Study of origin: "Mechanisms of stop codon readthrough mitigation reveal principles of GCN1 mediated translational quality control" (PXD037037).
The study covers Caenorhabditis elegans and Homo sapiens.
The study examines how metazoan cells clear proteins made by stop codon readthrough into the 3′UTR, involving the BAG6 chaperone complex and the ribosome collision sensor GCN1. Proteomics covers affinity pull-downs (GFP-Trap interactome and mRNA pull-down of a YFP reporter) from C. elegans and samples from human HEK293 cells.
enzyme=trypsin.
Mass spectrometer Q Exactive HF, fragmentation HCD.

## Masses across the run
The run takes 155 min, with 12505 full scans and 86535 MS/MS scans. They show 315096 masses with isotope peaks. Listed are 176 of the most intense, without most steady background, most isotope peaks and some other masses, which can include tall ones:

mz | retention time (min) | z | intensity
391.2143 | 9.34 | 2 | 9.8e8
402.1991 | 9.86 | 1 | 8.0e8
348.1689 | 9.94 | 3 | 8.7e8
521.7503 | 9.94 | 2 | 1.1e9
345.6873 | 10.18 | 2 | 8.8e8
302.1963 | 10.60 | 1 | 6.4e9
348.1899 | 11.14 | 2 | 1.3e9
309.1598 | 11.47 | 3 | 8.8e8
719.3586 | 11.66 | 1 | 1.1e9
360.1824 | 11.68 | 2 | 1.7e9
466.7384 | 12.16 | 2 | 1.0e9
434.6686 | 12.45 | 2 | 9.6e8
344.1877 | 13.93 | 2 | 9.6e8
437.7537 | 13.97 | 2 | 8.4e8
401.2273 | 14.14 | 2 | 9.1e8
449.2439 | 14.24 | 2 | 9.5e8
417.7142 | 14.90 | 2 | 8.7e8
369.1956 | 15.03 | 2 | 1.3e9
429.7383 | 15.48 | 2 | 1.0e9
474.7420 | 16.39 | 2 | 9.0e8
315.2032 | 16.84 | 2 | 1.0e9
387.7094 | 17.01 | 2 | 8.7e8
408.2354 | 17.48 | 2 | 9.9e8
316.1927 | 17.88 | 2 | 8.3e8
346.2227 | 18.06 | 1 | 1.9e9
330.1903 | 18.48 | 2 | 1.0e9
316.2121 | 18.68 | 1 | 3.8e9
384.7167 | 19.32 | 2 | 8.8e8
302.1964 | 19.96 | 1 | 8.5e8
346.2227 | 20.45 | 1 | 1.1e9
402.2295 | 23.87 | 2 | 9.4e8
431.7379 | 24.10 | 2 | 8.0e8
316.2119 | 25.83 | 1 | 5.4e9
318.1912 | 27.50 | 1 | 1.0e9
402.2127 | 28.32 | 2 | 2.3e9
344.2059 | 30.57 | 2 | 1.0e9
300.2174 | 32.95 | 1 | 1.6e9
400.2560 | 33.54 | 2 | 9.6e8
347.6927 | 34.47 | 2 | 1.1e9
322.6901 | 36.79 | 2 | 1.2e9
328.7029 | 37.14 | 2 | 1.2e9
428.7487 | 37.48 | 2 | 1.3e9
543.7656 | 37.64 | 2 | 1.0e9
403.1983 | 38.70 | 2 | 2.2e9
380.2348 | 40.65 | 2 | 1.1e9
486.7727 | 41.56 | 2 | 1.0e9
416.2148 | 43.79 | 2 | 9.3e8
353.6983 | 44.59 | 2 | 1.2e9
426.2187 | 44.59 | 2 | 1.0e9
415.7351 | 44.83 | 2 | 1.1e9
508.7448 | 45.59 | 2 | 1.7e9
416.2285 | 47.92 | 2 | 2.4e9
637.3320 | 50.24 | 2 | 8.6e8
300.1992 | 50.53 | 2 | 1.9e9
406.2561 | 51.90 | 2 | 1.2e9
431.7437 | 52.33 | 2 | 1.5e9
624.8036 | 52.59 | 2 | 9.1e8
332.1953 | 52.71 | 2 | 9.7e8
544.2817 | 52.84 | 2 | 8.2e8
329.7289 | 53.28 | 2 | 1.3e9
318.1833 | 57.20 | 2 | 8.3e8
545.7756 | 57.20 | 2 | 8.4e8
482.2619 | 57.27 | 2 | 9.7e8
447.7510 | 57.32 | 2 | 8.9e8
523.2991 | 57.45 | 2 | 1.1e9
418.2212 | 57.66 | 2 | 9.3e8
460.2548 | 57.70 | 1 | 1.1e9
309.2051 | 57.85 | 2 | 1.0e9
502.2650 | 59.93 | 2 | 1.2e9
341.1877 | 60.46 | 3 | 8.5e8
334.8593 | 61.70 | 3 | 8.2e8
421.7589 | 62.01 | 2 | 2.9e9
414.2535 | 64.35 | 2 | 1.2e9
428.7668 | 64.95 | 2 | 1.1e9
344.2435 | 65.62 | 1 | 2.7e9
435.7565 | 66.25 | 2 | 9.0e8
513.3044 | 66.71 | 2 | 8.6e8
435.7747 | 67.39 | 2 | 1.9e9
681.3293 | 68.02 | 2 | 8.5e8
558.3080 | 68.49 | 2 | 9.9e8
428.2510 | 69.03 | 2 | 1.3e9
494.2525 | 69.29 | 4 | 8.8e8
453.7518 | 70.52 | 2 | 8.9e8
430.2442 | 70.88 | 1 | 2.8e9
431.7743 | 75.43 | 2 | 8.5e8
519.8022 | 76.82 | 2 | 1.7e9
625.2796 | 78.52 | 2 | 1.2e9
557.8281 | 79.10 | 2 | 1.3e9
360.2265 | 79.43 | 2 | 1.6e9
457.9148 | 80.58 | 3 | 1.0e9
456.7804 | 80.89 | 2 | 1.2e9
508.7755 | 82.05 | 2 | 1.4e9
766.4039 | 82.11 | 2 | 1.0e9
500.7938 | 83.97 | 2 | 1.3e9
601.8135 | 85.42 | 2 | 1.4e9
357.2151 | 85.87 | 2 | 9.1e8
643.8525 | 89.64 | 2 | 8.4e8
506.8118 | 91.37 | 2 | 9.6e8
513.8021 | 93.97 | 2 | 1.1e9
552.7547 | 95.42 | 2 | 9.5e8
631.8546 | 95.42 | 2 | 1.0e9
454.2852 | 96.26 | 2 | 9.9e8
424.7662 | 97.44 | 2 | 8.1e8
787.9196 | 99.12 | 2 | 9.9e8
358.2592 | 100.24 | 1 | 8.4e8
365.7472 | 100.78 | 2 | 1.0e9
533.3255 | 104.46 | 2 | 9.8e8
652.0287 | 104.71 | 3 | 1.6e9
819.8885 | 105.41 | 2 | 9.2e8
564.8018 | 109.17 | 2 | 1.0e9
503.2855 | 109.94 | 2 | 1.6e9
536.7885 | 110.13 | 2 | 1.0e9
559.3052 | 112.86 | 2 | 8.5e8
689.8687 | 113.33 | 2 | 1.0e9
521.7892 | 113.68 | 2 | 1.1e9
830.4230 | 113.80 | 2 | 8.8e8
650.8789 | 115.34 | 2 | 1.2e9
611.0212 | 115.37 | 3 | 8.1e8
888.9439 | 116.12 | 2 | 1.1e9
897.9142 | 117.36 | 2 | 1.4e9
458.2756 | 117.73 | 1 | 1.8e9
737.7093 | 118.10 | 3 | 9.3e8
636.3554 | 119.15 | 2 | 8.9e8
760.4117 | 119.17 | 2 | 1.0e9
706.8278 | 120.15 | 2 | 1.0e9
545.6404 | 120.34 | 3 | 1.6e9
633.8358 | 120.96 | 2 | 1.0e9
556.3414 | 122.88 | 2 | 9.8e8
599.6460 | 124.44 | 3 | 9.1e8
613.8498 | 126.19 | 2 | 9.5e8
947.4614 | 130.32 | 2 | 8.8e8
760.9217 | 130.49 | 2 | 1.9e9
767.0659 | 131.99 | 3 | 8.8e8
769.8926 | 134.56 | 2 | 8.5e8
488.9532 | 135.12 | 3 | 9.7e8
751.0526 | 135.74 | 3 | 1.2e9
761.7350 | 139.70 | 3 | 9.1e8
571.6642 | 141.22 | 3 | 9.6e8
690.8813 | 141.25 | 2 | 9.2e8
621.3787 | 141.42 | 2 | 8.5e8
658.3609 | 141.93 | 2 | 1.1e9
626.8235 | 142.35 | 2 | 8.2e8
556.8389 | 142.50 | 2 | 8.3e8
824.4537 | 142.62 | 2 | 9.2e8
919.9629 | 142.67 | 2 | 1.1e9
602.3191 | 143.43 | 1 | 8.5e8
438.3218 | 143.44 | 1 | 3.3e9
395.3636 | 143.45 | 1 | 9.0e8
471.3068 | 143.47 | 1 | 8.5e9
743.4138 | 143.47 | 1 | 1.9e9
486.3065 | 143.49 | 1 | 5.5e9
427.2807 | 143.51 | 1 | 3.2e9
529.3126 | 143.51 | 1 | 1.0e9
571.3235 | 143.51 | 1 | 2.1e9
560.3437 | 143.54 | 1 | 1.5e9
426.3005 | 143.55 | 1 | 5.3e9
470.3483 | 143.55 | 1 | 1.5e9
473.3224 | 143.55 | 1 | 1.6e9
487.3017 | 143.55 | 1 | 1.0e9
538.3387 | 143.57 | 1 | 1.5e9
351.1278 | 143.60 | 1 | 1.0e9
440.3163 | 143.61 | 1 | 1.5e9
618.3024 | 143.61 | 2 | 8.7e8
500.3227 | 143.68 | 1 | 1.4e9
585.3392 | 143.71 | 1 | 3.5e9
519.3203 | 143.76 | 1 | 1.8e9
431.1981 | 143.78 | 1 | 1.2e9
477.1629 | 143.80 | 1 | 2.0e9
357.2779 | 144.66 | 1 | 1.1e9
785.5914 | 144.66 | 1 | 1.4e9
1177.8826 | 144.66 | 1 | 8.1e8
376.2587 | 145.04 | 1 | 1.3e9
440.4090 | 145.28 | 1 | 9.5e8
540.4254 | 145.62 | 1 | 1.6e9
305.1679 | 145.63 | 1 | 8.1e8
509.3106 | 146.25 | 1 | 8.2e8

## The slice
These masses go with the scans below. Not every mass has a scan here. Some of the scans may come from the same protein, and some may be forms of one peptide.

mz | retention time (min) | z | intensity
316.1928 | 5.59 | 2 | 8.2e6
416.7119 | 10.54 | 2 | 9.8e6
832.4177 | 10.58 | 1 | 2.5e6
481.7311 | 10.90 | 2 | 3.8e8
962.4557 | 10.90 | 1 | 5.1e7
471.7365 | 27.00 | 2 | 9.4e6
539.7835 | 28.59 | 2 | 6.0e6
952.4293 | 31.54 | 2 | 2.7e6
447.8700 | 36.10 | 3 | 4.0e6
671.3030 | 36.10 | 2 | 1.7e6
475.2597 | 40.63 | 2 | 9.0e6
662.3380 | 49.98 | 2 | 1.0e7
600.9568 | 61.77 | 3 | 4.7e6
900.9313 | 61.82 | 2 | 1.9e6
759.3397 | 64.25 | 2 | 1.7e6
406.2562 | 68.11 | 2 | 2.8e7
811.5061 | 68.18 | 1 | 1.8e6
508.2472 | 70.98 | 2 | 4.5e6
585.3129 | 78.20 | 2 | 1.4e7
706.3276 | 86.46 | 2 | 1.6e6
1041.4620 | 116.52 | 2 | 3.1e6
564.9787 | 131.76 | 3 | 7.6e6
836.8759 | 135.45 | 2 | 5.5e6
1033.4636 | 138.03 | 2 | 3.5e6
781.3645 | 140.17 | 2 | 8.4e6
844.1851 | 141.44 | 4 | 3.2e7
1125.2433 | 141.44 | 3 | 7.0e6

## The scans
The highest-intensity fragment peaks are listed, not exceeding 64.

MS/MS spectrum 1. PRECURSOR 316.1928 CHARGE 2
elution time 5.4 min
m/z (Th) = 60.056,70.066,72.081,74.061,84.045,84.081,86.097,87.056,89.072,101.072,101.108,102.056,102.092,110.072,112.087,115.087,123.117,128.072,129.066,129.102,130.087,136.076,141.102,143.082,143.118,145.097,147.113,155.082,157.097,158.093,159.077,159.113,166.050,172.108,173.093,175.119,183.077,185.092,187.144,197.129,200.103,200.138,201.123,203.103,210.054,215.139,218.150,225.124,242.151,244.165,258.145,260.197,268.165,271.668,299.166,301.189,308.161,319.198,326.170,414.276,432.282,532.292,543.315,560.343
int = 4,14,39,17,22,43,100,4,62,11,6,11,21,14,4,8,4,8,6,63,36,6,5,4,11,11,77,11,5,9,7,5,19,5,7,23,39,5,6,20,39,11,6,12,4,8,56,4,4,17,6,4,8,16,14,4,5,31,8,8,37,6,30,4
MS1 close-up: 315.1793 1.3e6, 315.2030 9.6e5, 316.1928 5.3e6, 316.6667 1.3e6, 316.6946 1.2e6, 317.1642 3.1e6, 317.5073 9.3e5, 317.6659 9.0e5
Peptide: no peptide assigned

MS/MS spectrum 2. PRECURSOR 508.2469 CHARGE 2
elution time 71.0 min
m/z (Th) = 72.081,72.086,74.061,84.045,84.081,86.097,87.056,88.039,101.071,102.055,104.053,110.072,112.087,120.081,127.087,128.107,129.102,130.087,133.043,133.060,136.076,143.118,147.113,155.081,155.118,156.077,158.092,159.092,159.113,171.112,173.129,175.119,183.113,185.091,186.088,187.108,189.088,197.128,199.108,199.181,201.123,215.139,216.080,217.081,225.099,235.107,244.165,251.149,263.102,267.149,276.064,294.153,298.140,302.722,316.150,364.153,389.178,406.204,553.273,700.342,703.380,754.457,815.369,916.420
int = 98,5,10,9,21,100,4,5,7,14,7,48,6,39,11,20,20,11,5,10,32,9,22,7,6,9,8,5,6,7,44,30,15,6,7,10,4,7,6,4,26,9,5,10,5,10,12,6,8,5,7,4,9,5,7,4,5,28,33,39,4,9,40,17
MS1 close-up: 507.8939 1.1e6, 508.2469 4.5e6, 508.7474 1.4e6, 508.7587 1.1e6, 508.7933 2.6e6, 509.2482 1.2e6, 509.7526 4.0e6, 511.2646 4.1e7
Peptide: VTDFFGSSR (0.99)
Source protein: Putative GPI-anchor transamidase (pigk-1, P49048)
Matched peaks: immonium V 72.081, immonium T 74.061, immonium D 88.039, immonium R-NH3 112.087, immonium F 120.081, y1-NH3+ 158.092, a2+ 173.129, y1+ 175.119, b2-H2O+ 183.113, internal TD-CO 189.088, b2+ 201.123, internal TD 217.081, internal DF-CO 235.107, internal DF 263.102, b3-H2O+ 298.140, b3+ 316.150, internal TDF 364.153, y4-NH3+ 389.178, y4+ 406.204, y5+ 553.273, y6+ 700.342, y7+ 815.369, y8+ 916.420

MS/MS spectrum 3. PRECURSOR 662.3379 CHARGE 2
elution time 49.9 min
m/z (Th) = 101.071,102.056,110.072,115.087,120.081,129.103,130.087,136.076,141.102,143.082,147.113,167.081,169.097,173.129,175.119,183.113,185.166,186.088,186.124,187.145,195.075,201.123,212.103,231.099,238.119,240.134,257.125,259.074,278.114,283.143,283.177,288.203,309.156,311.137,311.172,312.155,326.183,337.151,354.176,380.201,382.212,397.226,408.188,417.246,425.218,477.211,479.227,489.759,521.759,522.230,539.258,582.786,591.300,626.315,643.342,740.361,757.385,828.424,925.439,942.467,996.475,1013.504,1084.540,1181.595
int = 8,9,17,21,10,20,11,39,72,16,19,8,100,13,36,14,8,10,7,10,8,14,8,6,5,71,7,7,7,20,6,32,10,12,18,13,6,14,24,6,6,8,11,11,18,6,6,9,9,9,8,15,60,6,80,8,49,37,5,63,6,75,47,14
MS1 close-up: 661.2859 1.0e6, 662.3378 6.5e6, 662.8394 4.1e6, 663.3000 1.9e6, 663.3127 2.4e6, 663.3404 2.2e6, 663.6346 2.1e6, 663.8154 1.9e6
Peptide: AAPAANANPEELR (0.99)
Source protein: ATP synthase subunit delta, mitochondrial (F58F12.1, Q09544)
Matched peaks: immonium E 102.056, a2+ 115.087, internal AP-CO 141.102, b2+ 143.082, internal AP 169.097, y1+ 175.119, internal AN 186.088, internal NP 212.103, b3+ 240.134, internal AAN 257.125, internal ANP 283.143, a4+ 283.177, y2+ 288.203, b4+ 311.172, internal PAAN 354.176, b5+ 382.212, y3+ 417.246, internal PAANA 425.218, b6-NH3+ 479.227, internal PAANAN 539.258, y11-NH3++ 582.786, y11++ 591.300, y5-NH3+ 626.315, y5+ 643.342, y6-NH3+ 740.361, y6+ 757.385, y7+ 828.424, y8-NH3+ 925.439, y8+ 942.467, y9-NH3+ 996.475, y9+ 1013.504, y10+ 1084.540, y11+ 1181.595

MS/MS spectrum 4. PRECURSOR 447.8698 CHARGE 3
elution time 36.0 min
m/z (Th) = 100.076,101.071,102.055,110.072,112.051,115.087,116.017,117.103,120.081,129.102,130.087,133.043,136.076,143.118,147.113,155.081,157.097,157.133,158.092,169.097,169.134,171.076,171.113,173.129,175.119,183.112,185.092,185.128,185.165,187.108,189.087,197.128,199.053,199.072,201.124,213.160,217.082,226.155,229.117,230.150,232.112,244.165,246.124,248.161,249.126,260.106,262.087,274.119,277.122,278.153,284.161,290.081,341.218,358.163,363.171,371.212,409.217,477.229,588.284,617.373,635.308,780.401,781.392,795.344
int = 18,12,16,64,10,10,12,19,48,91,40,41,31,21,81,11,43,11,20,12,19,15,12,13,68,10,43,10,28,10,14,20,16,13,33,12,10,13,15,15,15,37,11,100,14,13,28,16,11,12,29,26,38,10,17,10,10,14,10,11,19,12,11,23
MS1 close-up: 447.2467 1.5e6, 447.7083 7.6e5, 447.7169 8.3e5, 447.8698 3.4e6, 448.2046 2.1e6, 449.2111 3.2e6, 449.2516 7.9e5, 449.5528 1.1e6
Peptide: C(cam)EVLDHC(cam)SPPK (0.99)
Source protein: DUF19 domain-containing protein (C08A9.10, Q27GT6)
Matched peaks: immonium E 102.055, immonium H 110.072, y1-H2O+ 129.102, y1-NH3+ 130.087, a1+ 133.043, y1+ 147.113, y3++ 171.113, y2-H2O+ 226.155, y2+ 244.165, a2+ 262.087, b2+ 290.081, y3+ 341.218, y6++ 363.171, y8++ 477.229, y5+ 588.284

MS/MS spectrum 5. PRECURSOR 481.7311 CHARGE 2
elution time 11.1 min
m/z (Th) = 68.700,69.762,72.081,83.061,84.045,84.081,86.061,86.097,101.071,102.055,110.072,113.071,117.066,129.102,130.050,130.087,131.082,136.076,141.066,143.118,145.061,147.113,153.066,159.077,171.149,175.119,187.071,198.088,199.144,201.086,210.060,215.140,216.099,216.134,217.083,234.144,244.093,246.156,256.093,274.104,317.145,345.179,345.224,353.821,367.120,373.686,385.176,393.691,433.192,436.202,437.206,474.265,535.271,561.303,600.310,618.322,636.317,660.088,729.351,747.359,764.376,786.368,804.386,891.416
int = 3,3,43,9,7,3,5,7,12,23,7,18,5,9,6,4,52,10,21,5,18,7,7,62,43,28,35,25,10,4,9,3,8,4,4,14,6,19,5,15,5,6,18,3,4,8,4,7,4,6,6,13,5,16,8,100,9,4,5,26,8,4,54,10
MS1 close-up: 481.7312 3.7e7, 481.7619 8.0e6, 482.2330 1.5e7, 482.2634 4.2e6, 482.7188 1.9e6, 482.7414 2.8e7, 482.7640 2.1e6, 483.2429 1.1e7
Peptide: ASGEGSEVAR (0.99)
Source protein: ATP synthase subunit delta, mitochondrial (F58F12.1, Q09544)
Matched peaks: immonium V 72.081, immonium E-H2O 84.045, immonium E 102.055, internal SG-CO 117.066, a2+ 131.082, b2-H2O+ 141.066, internal SG 145.061, b2+ 159.077, y1+ 175.119, internal GE 187.071, b3-H2O+ 198.088, b3+ 216.099, internal SE 217.083, internal GEG 244.093, y2+ 246.156, internal SGE-H2O 256.093, internal SGE 274.104, y3+ 345.224, y8-H2O++ 393.691, y9-H2O++ 437.206, y4+ 474.265, y5+ 561.303, y6-H2O+ 600.310, y6+ 618.322, y7-H2O+ 729.351, y7+ 747.359, y8-H2O+ 786.368, y8+ 804.386, y9+ 891.416

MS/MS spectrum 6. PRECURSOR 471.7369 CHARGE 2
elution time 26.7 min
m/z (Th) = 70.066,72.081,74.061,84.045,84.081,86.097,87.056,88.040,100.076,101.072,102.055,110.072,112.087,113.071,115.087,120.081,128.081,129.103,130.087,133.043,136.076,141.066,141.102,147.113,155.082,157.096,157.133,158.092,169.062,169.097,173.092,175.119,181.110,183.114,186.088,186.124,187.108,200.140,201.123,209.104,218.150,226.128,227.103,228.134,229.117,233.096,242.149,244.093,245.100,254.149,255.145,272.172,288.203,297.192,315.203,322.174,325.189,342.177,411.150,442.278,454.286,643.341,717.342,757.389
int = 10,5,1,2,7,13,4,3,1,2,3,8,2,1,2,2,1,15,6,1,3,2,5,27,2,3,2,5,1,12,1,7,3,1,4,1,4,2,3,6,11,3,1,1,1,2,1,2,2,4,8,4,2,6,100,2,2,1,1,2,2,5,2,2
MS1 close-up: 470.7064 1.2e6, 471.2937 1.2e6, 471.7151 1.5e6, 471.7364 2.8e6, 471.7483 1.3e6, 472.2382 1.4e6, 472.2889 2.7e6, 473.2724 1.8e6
Peptide: NANPEELR (0.35); something else (0.65)
Source protein: ATP synthase subunit delta, mitochondrial (F58F12.1, Q09544), if the peptide is right
Matched peaks: immonium P 70.066, immonium E-H2O 84.045, immonium L/I 86.097, a1+ 87.056, immonium E 102.055, immonium R-NH3 112.087, a2+ 158.092, b2-NH3+ 169.062, y1+ 175.119, b2+ 186.088, y2+ 288.203, y5++ 322.174, y5+ 643.341, y6+ 757.389

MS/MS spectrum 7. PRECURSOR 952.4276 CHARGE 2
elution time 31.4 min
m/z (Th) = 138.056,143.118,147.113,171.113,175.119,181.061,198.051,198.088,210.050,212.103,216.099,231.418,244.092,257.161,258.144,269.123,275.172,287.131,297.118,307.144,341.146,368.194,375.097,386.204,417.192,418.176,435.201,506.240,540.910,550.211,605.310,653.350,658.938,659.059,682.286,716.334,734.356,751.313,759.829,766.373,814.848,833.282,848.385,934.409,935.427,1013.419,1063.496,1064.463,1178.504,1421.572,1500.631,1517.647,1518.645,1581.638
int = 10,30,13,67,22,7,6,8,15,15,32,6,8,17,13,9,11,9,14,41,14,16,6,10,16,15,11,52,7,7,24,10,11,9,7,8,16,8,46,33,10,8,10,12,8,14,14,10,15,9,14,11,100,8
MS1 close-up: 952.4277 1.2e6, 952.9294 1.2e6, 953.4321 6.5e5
Peptide: VASQPNEN(deam)SQNEVAQC(cam)K (0.65); VASQPNENSQN(deam)EVAQC(cam)K (0.15); VASQPNENSQ(deam)NEVAQC(cam)K (0.15)
These differ only in where the modification sits.
Source protein: UPF0375 protein C08F11.12 (C08F11.12, Q9U3R0) (or a close relative)
Matched peaks for the leading candidate: a2+ 143.118, y1+ 147.113, b2+ 171.113, internal SQ-H2O 198.088, internal PN 212.103, internal SQ 216.099, internal NE 244.092, b3+ 258.144, y2+ 307.144, internal PNE 341.146, b4-H2O+ 368.194, b4+ 386.204, y3-H2O+ 417.192, y3-NH3+ 418.176, y3+ 435.201, y4+ 506.240, y5+ 605.310, y6-H2O+ 716.334, y6+ 734.356, y13-NH3++ 751.313, y13++ 759.829, y14-H2O++ 814.848, y7+ 848.385, y9+ 1063.496, y10+ 1178.504, y12+ 1421.572, y13-H2O+ 1500.631, y13+ 1518.645

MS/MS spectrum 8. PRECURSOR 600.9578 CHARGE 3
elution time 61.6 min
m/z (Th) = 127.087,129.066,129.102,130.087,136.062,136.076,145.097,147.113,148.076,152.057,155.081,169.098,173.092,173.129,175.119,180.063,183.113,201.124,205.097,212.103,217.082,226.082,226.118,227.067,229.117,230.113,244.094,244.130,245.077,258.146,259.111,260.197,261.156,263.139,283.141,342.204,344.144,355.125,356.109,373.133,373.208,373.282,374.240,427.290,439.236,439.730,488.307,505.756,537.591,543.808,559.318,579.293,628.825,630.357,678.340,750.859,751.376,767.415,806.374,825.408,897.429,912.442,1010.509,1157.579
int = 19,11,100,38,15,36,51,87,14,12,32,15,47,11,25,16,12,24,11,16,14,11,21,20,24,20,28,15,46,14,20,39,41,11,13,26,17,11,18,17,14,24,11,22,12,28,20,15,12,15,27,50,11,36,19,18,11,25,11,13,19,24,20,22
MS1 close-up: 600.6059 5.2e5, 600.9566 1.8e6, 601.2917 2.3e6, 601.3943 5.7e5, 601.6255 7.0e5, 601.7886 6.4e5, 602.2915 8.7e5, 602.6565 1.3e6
Peptide: ATQDEVFDQHAANLNK (0.99)
Source protein: Amphiphysin (amph-1, Q21004)
Matched peaks: y1-H2O+ 129.102, y1-NH3+ 130.087, a2+ 145.097, y1+ 147.113, b2-H2O+ 155.081, b2+ 173.092, y2-NH3+ 244.130, y2+ 261.156, b3-H2O+ 283.141, internal DEV 344.144, internal QDE-H2O 355.125, internal QDE 373.133, y3+ 374.240, y8-NH3++ 439.730, y9++ 505.756, y5+ 559.318, y10++ 579.293, y11++ 628.825, y6+ 630.357, y13++ 750.859, y7+ 767.415, y14-NH3++ 806.374, y9+ 1010.509, y10+ 1157.579

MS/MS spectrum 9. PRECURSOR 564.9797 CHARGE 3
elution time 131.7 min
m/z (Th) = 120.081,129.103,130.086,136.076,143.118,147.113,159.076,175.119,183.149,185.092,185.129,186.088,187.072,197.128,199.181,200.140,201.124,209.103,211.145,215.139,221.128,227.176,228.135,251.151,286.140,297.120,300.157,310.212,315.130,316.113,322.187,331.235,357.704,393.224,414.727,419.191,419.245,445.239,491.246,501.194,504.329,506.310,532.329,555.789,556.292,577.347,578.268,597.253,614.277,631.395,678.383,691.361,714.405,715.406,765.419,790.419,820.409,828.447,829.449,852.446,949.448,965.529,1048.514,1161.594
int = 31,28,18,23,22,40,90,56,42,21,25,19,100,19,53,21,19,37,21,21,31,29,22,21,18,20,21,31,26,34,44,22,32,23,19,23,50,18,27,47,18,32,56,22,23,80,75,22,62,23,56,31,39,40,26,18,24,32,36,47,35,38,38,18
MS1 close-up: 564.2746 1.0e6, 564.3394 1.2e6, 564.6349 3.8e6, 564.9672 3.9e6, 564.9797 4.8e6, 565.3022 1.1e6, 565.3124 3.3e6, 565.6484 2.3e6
Peptide: IPIAHIVEEISSQEK (0.99)
Source protein: Methyl-CpG binding protein 2/3 C-terminal domain-containing protein (mbd-2, G5ECR1)
Matched peaks: y1-H2O+ 129.103, y1-NH3+ 130.086, y1+ 147.113, a2+ 183.149, b2+ 211.145, internal IAH 322.187, y4+ 491.246, a5+ 504.329, b5+ 532.329, internal PIAHIV 631.395, y6+ 691.361, y14++ 790.419, y7+ 820.409, y8+ 949.448, y9+ 1048.514, y10+ 1161.594

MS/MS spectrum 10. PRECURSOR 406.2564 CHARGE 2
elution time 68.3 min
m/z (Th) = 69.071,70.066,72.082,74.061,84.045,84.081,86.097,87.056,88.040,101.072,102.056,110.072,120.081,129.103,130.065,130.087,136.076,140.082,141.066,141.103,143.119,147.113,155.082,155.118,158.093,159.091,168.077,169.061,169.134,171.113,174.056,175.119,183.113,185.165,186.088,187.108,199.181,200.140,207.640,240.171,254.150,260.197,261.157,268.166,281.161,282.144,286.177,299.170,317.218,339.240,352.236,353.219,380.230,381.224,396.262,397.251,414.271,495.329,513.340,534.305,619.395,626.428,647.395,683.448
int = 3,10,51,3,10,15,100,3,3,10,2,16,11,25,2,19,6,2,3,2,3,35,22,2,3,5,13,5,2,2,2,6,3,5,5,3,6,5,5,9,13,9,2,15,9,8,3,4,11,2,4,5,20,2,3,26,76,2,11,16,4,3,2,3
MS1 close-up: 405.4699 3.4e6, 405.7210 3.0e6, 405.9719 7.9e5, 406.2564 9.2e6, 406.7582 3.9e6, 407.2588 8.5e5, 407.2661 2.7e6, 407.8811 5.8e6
Peptide: QGIVPGIK (0.99)
Source protein: Fructose-bisphosphate aldolase 2 (aldo-2, P46563)
Matched peaks: immonium P 70.066, immonium V 72.082, immonium Q-NH3 84.045, immonium K-NH3 84.081, immonium L/I 86.097, a1+ 101.072, y1-H2O+ 129.103, y1-NH3+ 130.087, internal GI-CO 143.119, y1+ 147.113, internal PG 155.082, a2+ 158.093, b2-H2O+ 168.077, b2-NH3+ 169.061, internal GI 171.113, b2+ 186.088, y4++ 207.640, internal VPG 254.150, y2+ 260.197, internal PGI 268.166, b3-H2O+ 281.161, b3-NH3+ 282.144, b3+ 299.170, y3+ 317.218, b4-H2O+ 380.230, y4-H2O+ 396.262, precursor-H2O++ 397.251, y4+ 414.271, y5+ 513.340, b6-H2O+ 534.305, y6+ 626.428, b7-H2O+ 647.395, y7+ 683.448

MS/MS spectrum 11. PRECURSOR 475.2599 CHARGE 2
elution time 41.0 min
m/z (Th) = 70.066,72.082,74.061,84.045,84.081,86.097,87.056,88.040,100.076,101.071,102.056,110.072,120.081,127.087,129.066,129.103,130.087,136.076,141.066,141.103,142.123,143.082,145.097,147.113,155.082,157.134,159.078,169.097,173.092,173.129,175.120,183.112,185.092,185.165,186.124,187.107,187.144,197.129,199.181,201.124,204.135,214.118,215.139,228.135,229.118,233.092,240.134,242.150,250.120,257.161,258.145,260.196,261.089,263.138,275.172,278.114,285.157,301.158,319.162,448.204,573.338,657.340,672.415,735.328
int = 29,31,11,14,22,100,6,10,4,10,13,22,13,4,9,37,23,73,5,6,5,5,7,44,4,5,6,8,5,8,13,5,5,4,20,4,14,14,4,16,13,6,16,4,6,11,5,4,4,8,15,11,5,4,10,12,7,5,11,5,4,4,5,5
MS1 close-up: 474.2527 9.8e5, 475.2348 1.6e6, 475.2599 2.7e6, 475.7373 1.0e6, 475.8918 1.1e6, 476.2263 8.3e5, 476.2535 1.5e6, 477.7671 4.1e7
Peptide: YNVNAIQK (0.95)
Source protein: Fatty acid 2-hydroxylase (fath-1, Q9XVS0)
Matched peaks: immonium V 72.082, immonium Q-NH3 84.045, immonium K-NH3 84.081, immonium L/I 86.097, immonium N 87.056, immonium Q 101.071, y1-H2O+ 129.103, y1-NH3+ 130.087, immonium Y 136.076, y1+ 147.113, internal NV-CO 186.124, internal NV 214.118, internal IQ 242.150, a2+ 250.120, y2-H2O+ 257.161, y2-NH3+ 258.145, b2-NH3+ 261.089, y2+ 275.172, b2+ 278.114, internal VNA 285.157, y5+ 573.338, b6-H2O+ 657.340, y6+ 672.415

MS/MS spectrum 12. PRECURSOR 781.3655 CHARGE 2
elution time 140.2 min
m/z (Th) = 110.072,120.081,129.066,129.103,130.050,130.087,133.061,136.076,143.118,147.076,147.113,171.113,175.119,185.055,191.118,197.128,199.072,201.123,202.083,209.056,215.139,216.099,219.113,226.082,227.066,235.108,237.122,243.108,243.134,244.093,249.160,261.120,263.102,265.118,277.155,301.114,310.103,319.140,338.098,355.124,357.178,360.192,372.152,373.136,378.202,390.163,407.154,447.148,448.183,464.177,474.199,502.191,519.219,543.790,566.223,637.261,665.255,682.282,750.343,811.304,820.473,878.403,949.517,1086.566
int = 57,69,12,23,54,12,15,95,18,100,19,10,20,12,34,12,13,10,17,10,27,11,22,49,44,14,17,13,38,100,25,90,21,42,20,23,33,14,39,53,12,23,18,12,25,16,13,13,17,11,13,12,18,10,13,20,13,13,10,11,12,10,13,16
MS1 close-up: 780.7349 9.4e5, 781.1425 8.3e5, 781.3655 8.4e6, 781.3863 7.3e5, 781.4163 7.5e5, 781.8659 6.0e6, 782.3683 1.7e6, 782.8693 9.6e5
Peptide: AFGNEYITYIENQ (0.99)
Source protein: UPF0375 protein C08F11.12 (C08F11.12, Q9U3R0) (or a close relative)
Matched peaks: immonium F 120.081, y1-H2O+ 129.066, y1-NH3+ 130.050, immonium Y 136.076, y1+ 147.076, a2+ 191.118, internal IT-H2O 197.128, internal IT 215.139, b2+ 219.113, internal TY-CO 237.122, y2-H2O+ 243.108, internal IE 243.134, y2-NH3+ 244.093, internal YI-CO 249.160, y2+ 261.120, internal TY 265.118, internal YI 277.155, internal GNE 301.114, internal FGN 319.140, internal IEN 357.178, internal YIT-H2O 360.192, y3-H2O+ 372.152, y3-NH3+ 373.136, internal YIT 378.202, y3+ 390.163, internal NEY 407.154, internal FGNE 448.183, internal GNEY 464.177, b5-NH3+ 502.191, b5+ 519.219, b6-NH3+ 665.255, b6+ 682.282, b8-H2O+ 878.403

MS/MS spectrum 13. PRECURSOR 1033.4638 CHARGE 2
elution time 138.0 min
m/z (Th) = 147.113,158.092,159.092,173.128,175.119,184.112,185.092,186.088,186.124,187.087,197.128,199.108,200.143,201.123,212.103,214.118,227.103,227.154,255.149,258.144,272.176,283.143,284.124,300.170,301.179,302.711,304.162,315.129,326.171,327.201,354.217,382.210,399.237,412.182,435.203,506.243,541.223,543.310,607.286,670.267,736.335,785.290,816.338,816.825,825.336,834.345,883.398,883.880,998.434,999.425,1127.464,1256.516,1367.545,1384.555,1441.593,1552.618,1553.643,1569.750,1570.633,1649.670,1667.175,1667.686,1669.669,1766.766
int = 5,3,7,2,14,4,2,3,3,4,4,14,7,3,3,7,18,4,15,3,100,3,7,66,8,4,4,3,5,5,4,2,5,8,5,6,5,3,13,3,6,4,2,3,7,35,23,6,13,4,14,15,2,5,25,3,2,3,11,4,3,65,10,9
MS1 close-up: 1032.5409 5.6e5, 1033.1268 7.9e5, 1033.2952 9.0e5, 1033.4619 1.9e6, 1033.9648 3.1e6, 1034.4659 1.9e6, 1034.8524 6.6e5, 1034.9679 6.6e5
Peptide: WIVPEGQEEDFETAMER (0.99)
Source protein: ALG-1 (ain-2, H2KY58)
Matched peaks: y1-NH3+ 158.092, immonium W 159.092, y1+ 175.119, internal GQ 186.088, internal VP 197.128, internal PE-CO 199.108, internal PE 227.103, a2+ 272.176, internal PEG 284.124, b2+ 300.170, y2+ 304.162, internal EGQ 315.129, internal VPE 326.171, b3+ 399.237, internal PEGQ 412.182, y3+ 435.203, y4+ 506.243, internal PEGQE 541.223, y5+ 607.286, internal PEGQEE 670.267, y6+ 736.335, y14-H2O++ 825.336, y14++ 834.345, y7+ 883.398, y15++ 883.880, y8+ 998.434, y9+ 1127.464, y10+ 1256.516, y11-NH3+ 1367.545, y11+ 1384.555, y12+ 1441.593, y13-H2O+ 1552.618, y13+ 1570.633, y14-H2O+ 1649.670, y14+ 1667.686, y15+ 1766.766

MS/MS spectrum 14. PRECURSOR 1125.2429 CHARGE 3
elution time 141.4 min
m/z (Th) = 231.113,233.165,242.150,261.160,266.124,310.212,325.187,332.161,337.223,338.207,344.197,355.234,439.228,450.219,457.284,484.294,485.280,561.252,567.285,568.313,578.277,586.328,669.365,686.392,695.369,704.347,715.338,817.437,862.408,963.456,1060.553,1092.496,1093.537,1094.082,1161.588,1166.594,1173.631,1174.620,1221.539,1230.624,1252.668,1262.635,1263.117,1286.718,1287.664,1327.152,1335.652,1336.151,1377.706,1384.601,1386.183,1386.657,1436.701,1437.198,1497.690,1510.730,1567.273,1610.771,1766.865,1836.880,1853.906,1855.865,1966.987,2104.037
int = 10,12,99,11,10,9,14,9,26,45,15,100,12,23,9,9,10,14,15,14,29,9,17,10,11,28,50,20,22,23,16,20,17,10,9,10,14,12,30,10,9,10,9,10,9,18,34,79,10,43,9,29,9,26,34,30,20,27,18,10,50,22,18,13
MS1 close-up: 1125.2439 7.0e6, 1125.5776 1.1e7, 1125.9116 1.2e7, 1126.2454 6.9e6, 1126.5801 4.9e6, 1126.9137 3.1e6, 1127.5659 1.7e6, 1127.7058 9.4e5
Peptide: QLLFTTPNLNQHISGVILYEETFHQSTDK (0.99)
Source protein: Fructose-bisphosphate aldolase 2 (aldo-2, P46563)
Matched peaks: internal LF-CO 233.165, b2+ 242.150, internal LF 261.160, internal QH 266.124, internal PNL 325.187, b3-H2O+ 337.223, b3-NH3+ 338.207, b3+ 355.234, internal PNLN 439.228, y4+ 450.219, b4-H2O+ 484.294, b4-NH3+ 485.280, y5-NH3+ 561.252, internal PNLNQ 567.285, y5+ 578.277, b5-NH3+ 586.328, b6-H2O+ 686.392, b12-H2O++ 695.369, internal PNLNQH 704.347, y6+ 715.338, y7+ 862.408, y8+ 963.456, y9+ 1092.496, y10+ 1221.539, b11-H2O+ 1252.668, y23-NH3++ 1327.152, y23++ 1335.652, y23++ 13C 1336.151, y11+ 1384.601, y24++ 1386.183, y25++ 1436.701, y25++ 13C 1437.198, y12+ 1497.690, y13+ 1610.771, y15+ 1766.865, y16-NH3+ 1836.880, y16+ 1853.906, y17+ 1966.987, y18+ 2104.037

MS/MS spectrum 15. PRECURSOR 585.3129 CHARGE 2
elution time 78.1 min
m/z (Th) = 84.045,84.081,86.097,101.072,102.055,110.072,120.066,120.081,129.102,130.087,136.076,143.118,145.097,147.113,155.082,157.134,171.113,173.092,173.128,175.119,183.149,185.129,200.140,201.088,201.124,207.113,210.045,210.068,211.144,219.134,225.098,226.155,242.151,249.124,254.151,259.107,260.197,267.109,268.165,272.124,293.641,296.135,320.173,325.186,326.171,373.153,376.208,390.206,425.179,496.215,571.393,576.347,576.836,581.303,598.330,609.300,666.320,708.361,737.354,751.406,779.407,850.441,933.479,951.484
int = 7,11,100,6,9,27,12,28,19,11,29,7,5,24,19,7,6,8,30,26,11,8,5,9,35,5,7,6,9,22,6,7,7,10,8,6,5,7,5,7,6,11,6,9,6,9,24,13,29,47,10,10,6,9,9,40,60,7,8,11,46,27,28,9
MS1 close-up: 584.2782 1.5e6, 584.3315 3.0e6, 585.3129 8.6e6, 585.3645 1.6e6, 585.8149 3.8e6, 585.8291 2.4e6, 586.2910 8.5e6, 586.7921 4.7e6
Peptide: ASHEAIGLATVT (0.99)
Source protein: Fructose-bisphosphate aldolase 2 (aldo-2, P46563)
Matched peaks: immonium E-H2O 84.045, immonium L/I 86.097, y1-H2O+ 102.055, immonium H 110.072, y1+ 120.066, internal IG-CO 143.118, internal AT-CO 145.097, internal AT-H2O 155.082, internal AI-CO 157.134, internal IG 171.113, internal AT 173.092, internal AI 185.129, internal EA 201.088, y2-H2O+ 201.124, y2+ 219.134, internal SH 225.098, internal AIG 242.151, internal HE 267.109, b3+ 296.135, b8++ 390.206, b4+ 425.179, b5+ 496.215, a6+ 581.303, b6+ 609.300, b7+ 666.320, a8+ 751.406, b8+ 779.407, b9+ 850.441, b10-H2O+ 933.479, b10+ 951.484

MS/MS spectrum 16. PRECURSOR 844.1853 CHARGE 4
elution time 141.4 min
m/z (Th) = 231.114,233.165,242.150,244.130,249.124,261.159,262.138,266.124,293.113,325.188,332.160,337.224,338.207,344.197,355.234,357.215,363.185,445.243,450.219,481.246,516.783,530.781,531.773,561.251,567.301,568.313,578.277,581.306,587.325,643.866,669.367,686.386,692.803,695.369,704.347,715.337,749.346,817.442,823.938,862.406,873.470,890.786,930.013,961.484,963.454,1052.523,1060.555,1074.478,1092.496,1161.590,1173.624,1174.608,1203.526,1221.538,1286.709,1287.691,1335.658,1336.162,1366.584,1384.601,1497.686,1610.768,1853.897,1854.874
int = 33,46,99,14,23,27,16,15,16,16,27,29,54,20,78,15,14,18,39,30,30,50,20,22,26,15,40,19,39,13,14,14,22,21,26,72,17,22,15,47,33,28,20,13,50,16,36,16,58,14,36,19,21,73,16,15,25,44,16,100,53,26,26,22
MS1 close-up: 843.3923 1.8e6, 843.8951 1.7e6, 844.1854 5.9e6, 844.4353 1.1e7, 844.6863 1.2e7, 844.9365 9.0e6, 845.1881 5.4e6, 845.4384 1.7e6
Same neutral mass as scan 14, at another charge and at about the same time. Recurring here: scan 14's y8+, y9+, y10+, y11+, y12+, y13+, y16+ and y23++.
Peptide: QLLFTTPNLNQHISGVILYEETFHQSTDK (0.99)
Source protein: Fructose-bisphosphate aldolase 2 (aldo-2, P46563)
Matched peaks: internal FT-H2O 231.114, internal LF-CO 233.165, b2+ 242.150, y2-H2O+ 244.130, internal FT 249.124, internal LF 261.159, y2+ 262.138, internal QH 266.124, internal YE 293.113, internal PNL 325.188, b3-H2O+ 337.224, b3-NH3+ 338.207, b3+ 355.234, internal ISGV 357.215, y3+ 363.185, y4+ 450.219, y5-NH3+ 561.251, y5+ 578.277, b6-H2O+ 686.386, y11++ 692.803, b12-H2O++ 695.369, internal PNLNQH 704.347, y6+ 715.337, y12++ 749.346, b15-H2O++ 823.938, y7+ 862.406, b16-H2O++ 873.470, b17-H2O++ 930.013, y8+ 963.454, y18++ 1052.523, y9-H2O+ 1074.478, y9+ 1092.496, y10-H2O+ 1203.526, y10+ 1221.538, y23++ 1335.658, y23++ 13C 1336.162, y11-H2O+ 1366.584, y11+ 1384.601, y12+ 1497.686, y13+ 1610.768, y16+ 1853.897

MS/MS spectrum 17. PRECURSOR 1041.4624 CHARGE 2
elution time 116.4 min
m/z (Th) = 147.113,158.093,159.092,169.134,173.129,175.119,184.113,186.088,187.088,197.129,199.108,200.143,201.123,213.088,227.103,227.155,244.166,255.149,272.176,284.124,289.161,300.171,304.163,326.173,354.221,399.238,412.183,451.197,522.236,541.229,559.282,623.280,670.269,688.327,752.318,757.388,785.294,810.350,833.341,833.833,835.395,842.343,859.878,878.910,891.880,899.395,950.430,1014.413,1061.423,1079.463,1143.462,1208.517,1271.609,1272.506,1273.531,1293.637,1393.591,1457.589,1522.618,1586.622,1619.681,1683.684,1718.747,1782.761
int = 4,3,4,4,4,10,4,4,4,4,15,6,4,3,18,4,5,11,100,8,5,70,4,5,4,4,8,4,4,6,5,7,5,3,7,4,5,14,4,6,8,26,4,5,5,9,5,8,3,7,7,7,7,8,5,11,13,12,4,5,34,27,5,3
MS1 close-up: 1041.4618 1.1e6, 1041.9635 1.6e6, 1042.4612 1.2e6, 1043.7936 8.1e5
Compared with scan 13, the neutral mass is about 16.00 Da heavier. Recurring here: that scan's b2+, b3+, y1+ and y2+. Moved by the same mass: that scan's y3+ to 451.197, y4+ to 522.236, y5+ to 623.280, y6+ to 752.318, y7+ to 899.395.
Peptide: WIVPEGQEEDFETAM(ox)ER (0.99)
Source protein: ALG-1 (ain-2, H2KY58)
Matched peaks: y1-NH3+ 158.093, immonium W 159.092, internal VP-CO 169.134, y1+ 175.119, internal GQ 186.088, internal VP 197.129, internal PE-CO 199.108, internal PE 227.103, a2+ 272.176, internal PEG 284.124, b2+ 300.171, y2+ 304.163, internal VPE 326.173, b3+ 399.238, internal PEGQ 412.183, y3+ 451.197, y4+ 522.236, internal PEGQE 541.229, y5-CH4SO+ 559.282, y5+ 623.280, internal PEGQEE 670.269, y6-CH4SO+ 688.327, y6+ 752.318, y13-NH3++ 785.294, y14-CH4SO++ 810.350, y14-H2O++ 833.341, y14-NH3++ 833.833, y7-CH4SO+ 835.395, y14++ 842.343, y15-CH4SO++ 859.878, y15++ 891.880, y7+ 899.395, y8+ 1014.413, y9-CH4SO+ 1079.463, y9+ 1143.462, y10+ 1272.506, y12-CH4SO+ 1393.591, y12+ 1457.589, y13+ 1586.622, y14-CH4SO+ 1619.681, y14+ 1683.684, y15-CH4SO+ 1718.747, y15+ 1782.761

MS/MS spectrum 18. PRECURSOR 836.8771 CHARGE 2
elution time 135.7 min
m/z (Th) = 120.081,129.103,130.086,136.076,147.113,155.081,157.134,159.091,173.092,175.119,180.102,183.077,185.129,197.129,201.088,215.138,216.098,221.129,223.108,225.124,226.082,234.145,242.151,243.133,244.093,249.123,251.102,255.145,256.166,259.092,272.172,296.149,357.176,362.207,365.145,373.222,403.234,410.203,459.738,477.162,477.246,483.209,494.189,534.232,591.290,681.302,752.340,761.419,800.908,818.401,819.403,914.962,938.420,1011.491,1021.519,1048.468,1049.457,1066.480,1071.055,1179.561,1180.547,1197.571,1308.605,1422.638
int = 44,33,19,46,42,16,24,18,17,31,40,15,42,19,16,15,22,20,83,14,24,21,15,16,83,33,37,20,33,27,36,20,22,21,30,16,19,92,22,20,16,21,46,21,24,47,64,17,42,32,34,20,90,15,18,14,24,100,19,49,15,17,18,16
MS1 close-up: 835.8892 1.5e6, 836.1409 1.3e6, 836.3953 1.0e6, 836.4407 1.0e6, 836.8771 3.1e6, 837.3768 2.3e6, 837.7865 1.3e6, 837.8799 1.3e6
Peptide: unidentified

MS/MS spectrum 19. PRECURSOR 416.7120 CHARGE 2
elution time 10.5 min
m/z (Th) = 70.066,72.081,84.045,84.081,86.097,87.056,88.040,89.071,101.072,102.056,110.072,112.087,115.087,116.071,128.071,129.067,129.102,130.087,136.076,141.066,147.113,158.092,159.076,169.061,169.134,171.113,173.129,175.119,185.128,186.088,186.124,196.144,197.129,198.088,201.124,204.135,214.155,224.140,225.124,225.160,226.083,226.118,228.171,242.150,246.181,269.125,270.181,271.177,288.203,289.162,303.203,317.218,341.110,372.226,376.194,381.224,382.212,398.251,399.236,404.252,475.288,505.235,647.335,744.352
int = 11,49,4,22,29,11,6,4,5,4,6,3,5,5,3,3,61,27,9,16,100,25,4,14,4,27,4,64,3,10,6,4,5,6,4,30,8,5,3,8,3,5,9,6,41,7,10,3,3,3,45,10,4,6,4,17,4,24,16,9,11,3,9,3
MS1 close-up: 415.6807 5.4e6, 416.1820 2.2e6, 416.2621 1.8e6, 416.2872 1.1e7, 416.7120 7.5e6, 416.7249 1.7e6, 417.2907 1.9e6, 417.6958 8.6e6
Peptide: ANGDASLGK (0.99)
Source protein: Fructose-bisphosphate aldolase 2 (aldo-2, P46563)
Matched peaks: immonium K-NH3 84.081, immonium L/I 86.097, immonium N 87.056, immonium D 88.040, y1-H2O+ 129.102, y1-NH3+ 130.087, y1+ 147.113, a2+ 158.092, b2-NH3+ 169.061, b2+ 186.088, y2-H2O+ 186.124, y2+ 204.135, b3-NH3+ 226.083, y3+ 317.218, b4-NH3+ 341.110, y4+ 404.252, y5+ 475.288, y7+ 647.335, y8-NH3+ 744.352

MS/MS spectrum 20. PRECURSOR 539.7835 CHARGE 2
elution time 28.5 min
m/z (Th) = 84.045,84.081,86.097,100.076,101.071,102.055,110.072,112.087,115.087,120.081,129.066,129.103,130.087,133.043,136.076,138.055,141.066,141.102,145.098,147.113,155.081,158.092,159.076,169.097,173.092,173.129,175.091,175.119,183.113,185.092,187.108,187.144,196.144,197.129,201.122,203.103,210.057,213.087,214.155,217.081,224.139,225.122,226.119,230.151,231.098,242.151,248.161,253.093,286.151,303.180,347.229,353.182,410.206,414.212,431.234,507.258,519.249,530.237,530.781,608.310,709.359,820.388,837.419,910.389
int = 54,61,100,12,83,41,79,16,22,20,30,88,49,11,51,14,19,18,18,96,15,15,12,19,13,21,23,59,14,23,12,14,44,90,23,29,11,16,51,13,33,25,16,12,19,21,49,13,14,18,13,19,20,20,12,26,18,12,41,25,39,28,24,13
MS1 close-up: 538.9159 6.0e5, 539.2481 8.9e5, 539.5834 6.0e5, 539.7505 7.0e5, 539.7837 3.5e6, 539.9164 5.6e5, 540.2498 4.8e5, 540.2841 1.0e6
Peptide: QLQTTC(cam)VTK (0.99)
Source protein: UPF0375 protein C08F11.12 (C08F11.12, Q9U3R0) (or a close relative)
Matched peaks: immonium Q-NH3 84.045, immonium K-NH3 84.081, immonium L/I 86.097, a1+ 101.071, y1-H2O+ 129.103, y1-NH3+ 130.087, immonium C(cam) 133.043, y1+ 147.113, a2+ 214.155, b2-H2O+ 224.139, b2-NH3+ 225.122, y2-H2O+ 230.151, b2+ 242.151, y2+ 248.161, y3+ 347.229, b3-NH3+ 353.182, y7-H2O++ 410.206, y4+ 507.258, precursor-H2O++ 530.781, y5+ 608.310, y6+ 709.359, y7-NH3+ 820.388, y7+ 837.419

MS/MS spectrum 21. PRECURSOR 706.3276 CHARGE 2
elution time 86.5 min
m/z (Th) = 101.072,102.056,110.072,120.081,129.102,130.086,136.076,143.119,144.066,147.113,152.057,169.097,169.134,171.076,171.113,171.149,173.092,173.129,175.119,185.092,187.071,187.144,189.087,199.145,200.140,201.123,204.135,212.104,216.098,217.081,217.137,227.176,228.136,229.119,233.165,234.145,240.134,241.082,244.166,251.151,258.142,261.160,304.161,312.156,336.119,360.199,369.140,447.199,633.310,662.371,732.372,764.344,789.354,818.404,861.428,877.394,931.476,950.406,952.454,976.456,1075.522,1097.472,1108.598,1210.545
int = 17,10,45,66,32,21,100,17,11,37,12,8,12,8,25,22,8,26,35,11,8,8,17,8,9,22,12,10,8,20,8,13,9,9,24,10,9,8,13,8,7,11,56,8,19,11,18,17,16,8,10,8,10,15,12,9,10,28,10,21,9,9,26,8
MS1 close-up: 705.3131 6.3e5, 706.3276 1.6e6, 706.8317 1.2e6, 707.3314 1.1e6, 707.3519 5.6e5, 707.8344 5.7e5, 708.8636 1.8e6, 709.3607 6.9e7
Peptide: no confident match

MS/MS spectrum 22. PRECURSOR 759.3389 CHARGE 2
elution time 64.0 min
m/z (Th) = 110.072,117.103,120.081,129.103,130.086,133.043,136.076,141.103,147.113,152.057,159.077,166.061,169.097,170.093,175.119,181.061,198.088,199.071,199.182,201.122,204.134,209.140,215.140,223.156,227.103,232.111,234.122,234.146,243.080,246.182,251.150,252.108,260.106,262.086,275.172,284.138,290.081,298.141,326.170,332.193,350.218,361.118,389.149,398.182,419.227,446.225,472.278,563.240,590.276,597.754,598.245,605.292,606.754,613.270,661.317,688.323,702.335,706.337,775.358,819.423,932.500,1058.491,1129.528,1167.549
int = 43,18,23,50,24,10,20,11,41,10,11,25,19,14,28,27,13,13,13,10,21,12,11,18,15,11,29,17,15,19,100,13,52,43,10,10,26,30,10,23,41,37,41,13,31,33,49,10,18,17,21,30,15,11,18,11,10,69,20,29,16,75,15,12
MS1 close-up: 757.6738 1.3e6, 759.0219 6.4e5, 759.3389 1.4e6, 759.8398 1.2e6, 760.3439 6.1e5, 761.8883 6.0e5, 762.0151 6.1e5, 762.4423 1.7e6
Peptide: VC(cam)EAPWNAGSPDSK (0.99)
Source protein: P-granule-associated protein deps-1 (deps-1, Q9N303)
Matched peaks: y1-H2O+ 129.103, y1-NH3+ 130.086, immonium C(cam) 133.043, y1+ 147.113, a2+ 232.111, y2+ 234.146, b2+ 260.106, internal EAP 298.141, internal C(cam)EA 361.118, b3+ 389.149, internal PWN 398.182, y4+ 446.225, y6+ 590.276, internal PWNAGS 613.270, y7+ 661.317, y8+ 775.358, y10+ 1058.491, y11+ 1129.528

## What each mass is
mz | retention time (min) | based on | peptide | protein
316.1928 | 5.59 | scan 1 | unknown | -
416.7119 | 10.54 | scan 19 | ANGDASLGK | aldo-2
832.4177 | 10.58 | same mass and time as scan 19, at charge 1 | ANGDASLGK | aldo-2
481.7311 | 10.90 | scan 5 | ASGEGSEVAR | F58F12.1
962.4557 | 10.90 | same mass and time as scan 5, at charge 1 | ASGEGSEVAR | F58F12.1
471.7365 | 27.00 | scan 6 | NANPEELR (only a guess) | F58F12.1, if the peptide is right
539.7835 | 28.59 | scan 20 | QLQTTC(cam)VTK | C08F11.12 (or a close relative)
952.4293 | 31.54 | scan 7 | VASQPNEN(deam)SQNEVAQC(cam)K (site uncertain) | C08F11.12 (or a close relative)
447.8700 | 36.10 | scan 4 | C(cam)EVLDHC(cam)SPPK | C08A9.10
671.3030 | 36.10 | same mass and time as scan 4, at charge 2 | C(cam)EVLDHC(cam)SPPK | C08A9.10
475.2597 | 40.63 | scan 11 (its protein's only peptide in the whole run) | YNVNAIQK | fath-1 (rests on one peptide)
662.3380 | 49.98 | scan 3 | AAPAANANPEELR | F58F12.1
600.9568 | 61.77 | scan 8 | ATQDEVFDQHAANLNK | amph-1
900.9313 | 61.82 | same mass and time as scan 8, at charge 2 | ATQDEVFDQHAANLNK | amph-1
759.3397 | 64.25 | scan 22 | VC(cam)EAPWNAGSPDSK | deps-1
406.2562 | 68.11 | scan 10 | QGIVPGIK | aldo-2
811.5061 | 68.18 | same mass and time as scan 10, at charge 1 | QGIVPGIK | aldo-2
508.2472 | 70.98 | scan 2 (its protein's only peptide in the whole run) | VTDFFGSSR | pigk-1 (rests on one peptide)
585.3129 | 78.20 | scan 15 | ASHEAIGLATVT | aldo-2
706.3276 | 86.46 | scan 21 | unknown | -
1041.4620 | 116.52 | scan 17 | WIVPEGQEEDFETAM(ox)ER | ain-2
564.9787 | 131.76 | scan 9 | IPIAHIVEEISSQEK | mbd-2
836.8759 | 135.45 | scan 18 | unknown | -
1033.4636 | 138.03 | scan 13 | WIVPEGQEEDFETAMER | ain-2
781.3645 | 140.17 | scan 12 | AFGNEYITYIENQ | C08F11.12 (or a close relative)
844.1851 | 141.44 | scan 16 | QLLFTTPNLNQHISGVILYEETFHQSTDK | aldo-2
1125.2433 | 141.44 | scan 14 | QLLFTTPNLNQHISGVILYEETFHQSTDK | aldo-2

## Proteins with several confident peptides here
- Scans 3 and 5: 2 peptides of ATP synthase subunit delta, mitochondrial (F58F12.1, Q09544). These scans cover residues 20-32 and 133-142 of its 163 residues. Scan 6 may belong here too.
- Scans 7, 12 and 20: 3 peptides of UPF0375 protein C08F11.12 (C08F11.12, Q9U3R0). These scans cover residues 24-32, 72-88 and 105-117 of its 117 residues. Each could also come from a close relative.
- Scans 10, 14, 15, 16 and 19: 4 peptides of Fructose-bisphosphate aldolase 2 (aldo-2, P46563). These scans cover residues 65-93, 104-111, 247-258 and 337-345 of its 366 residues.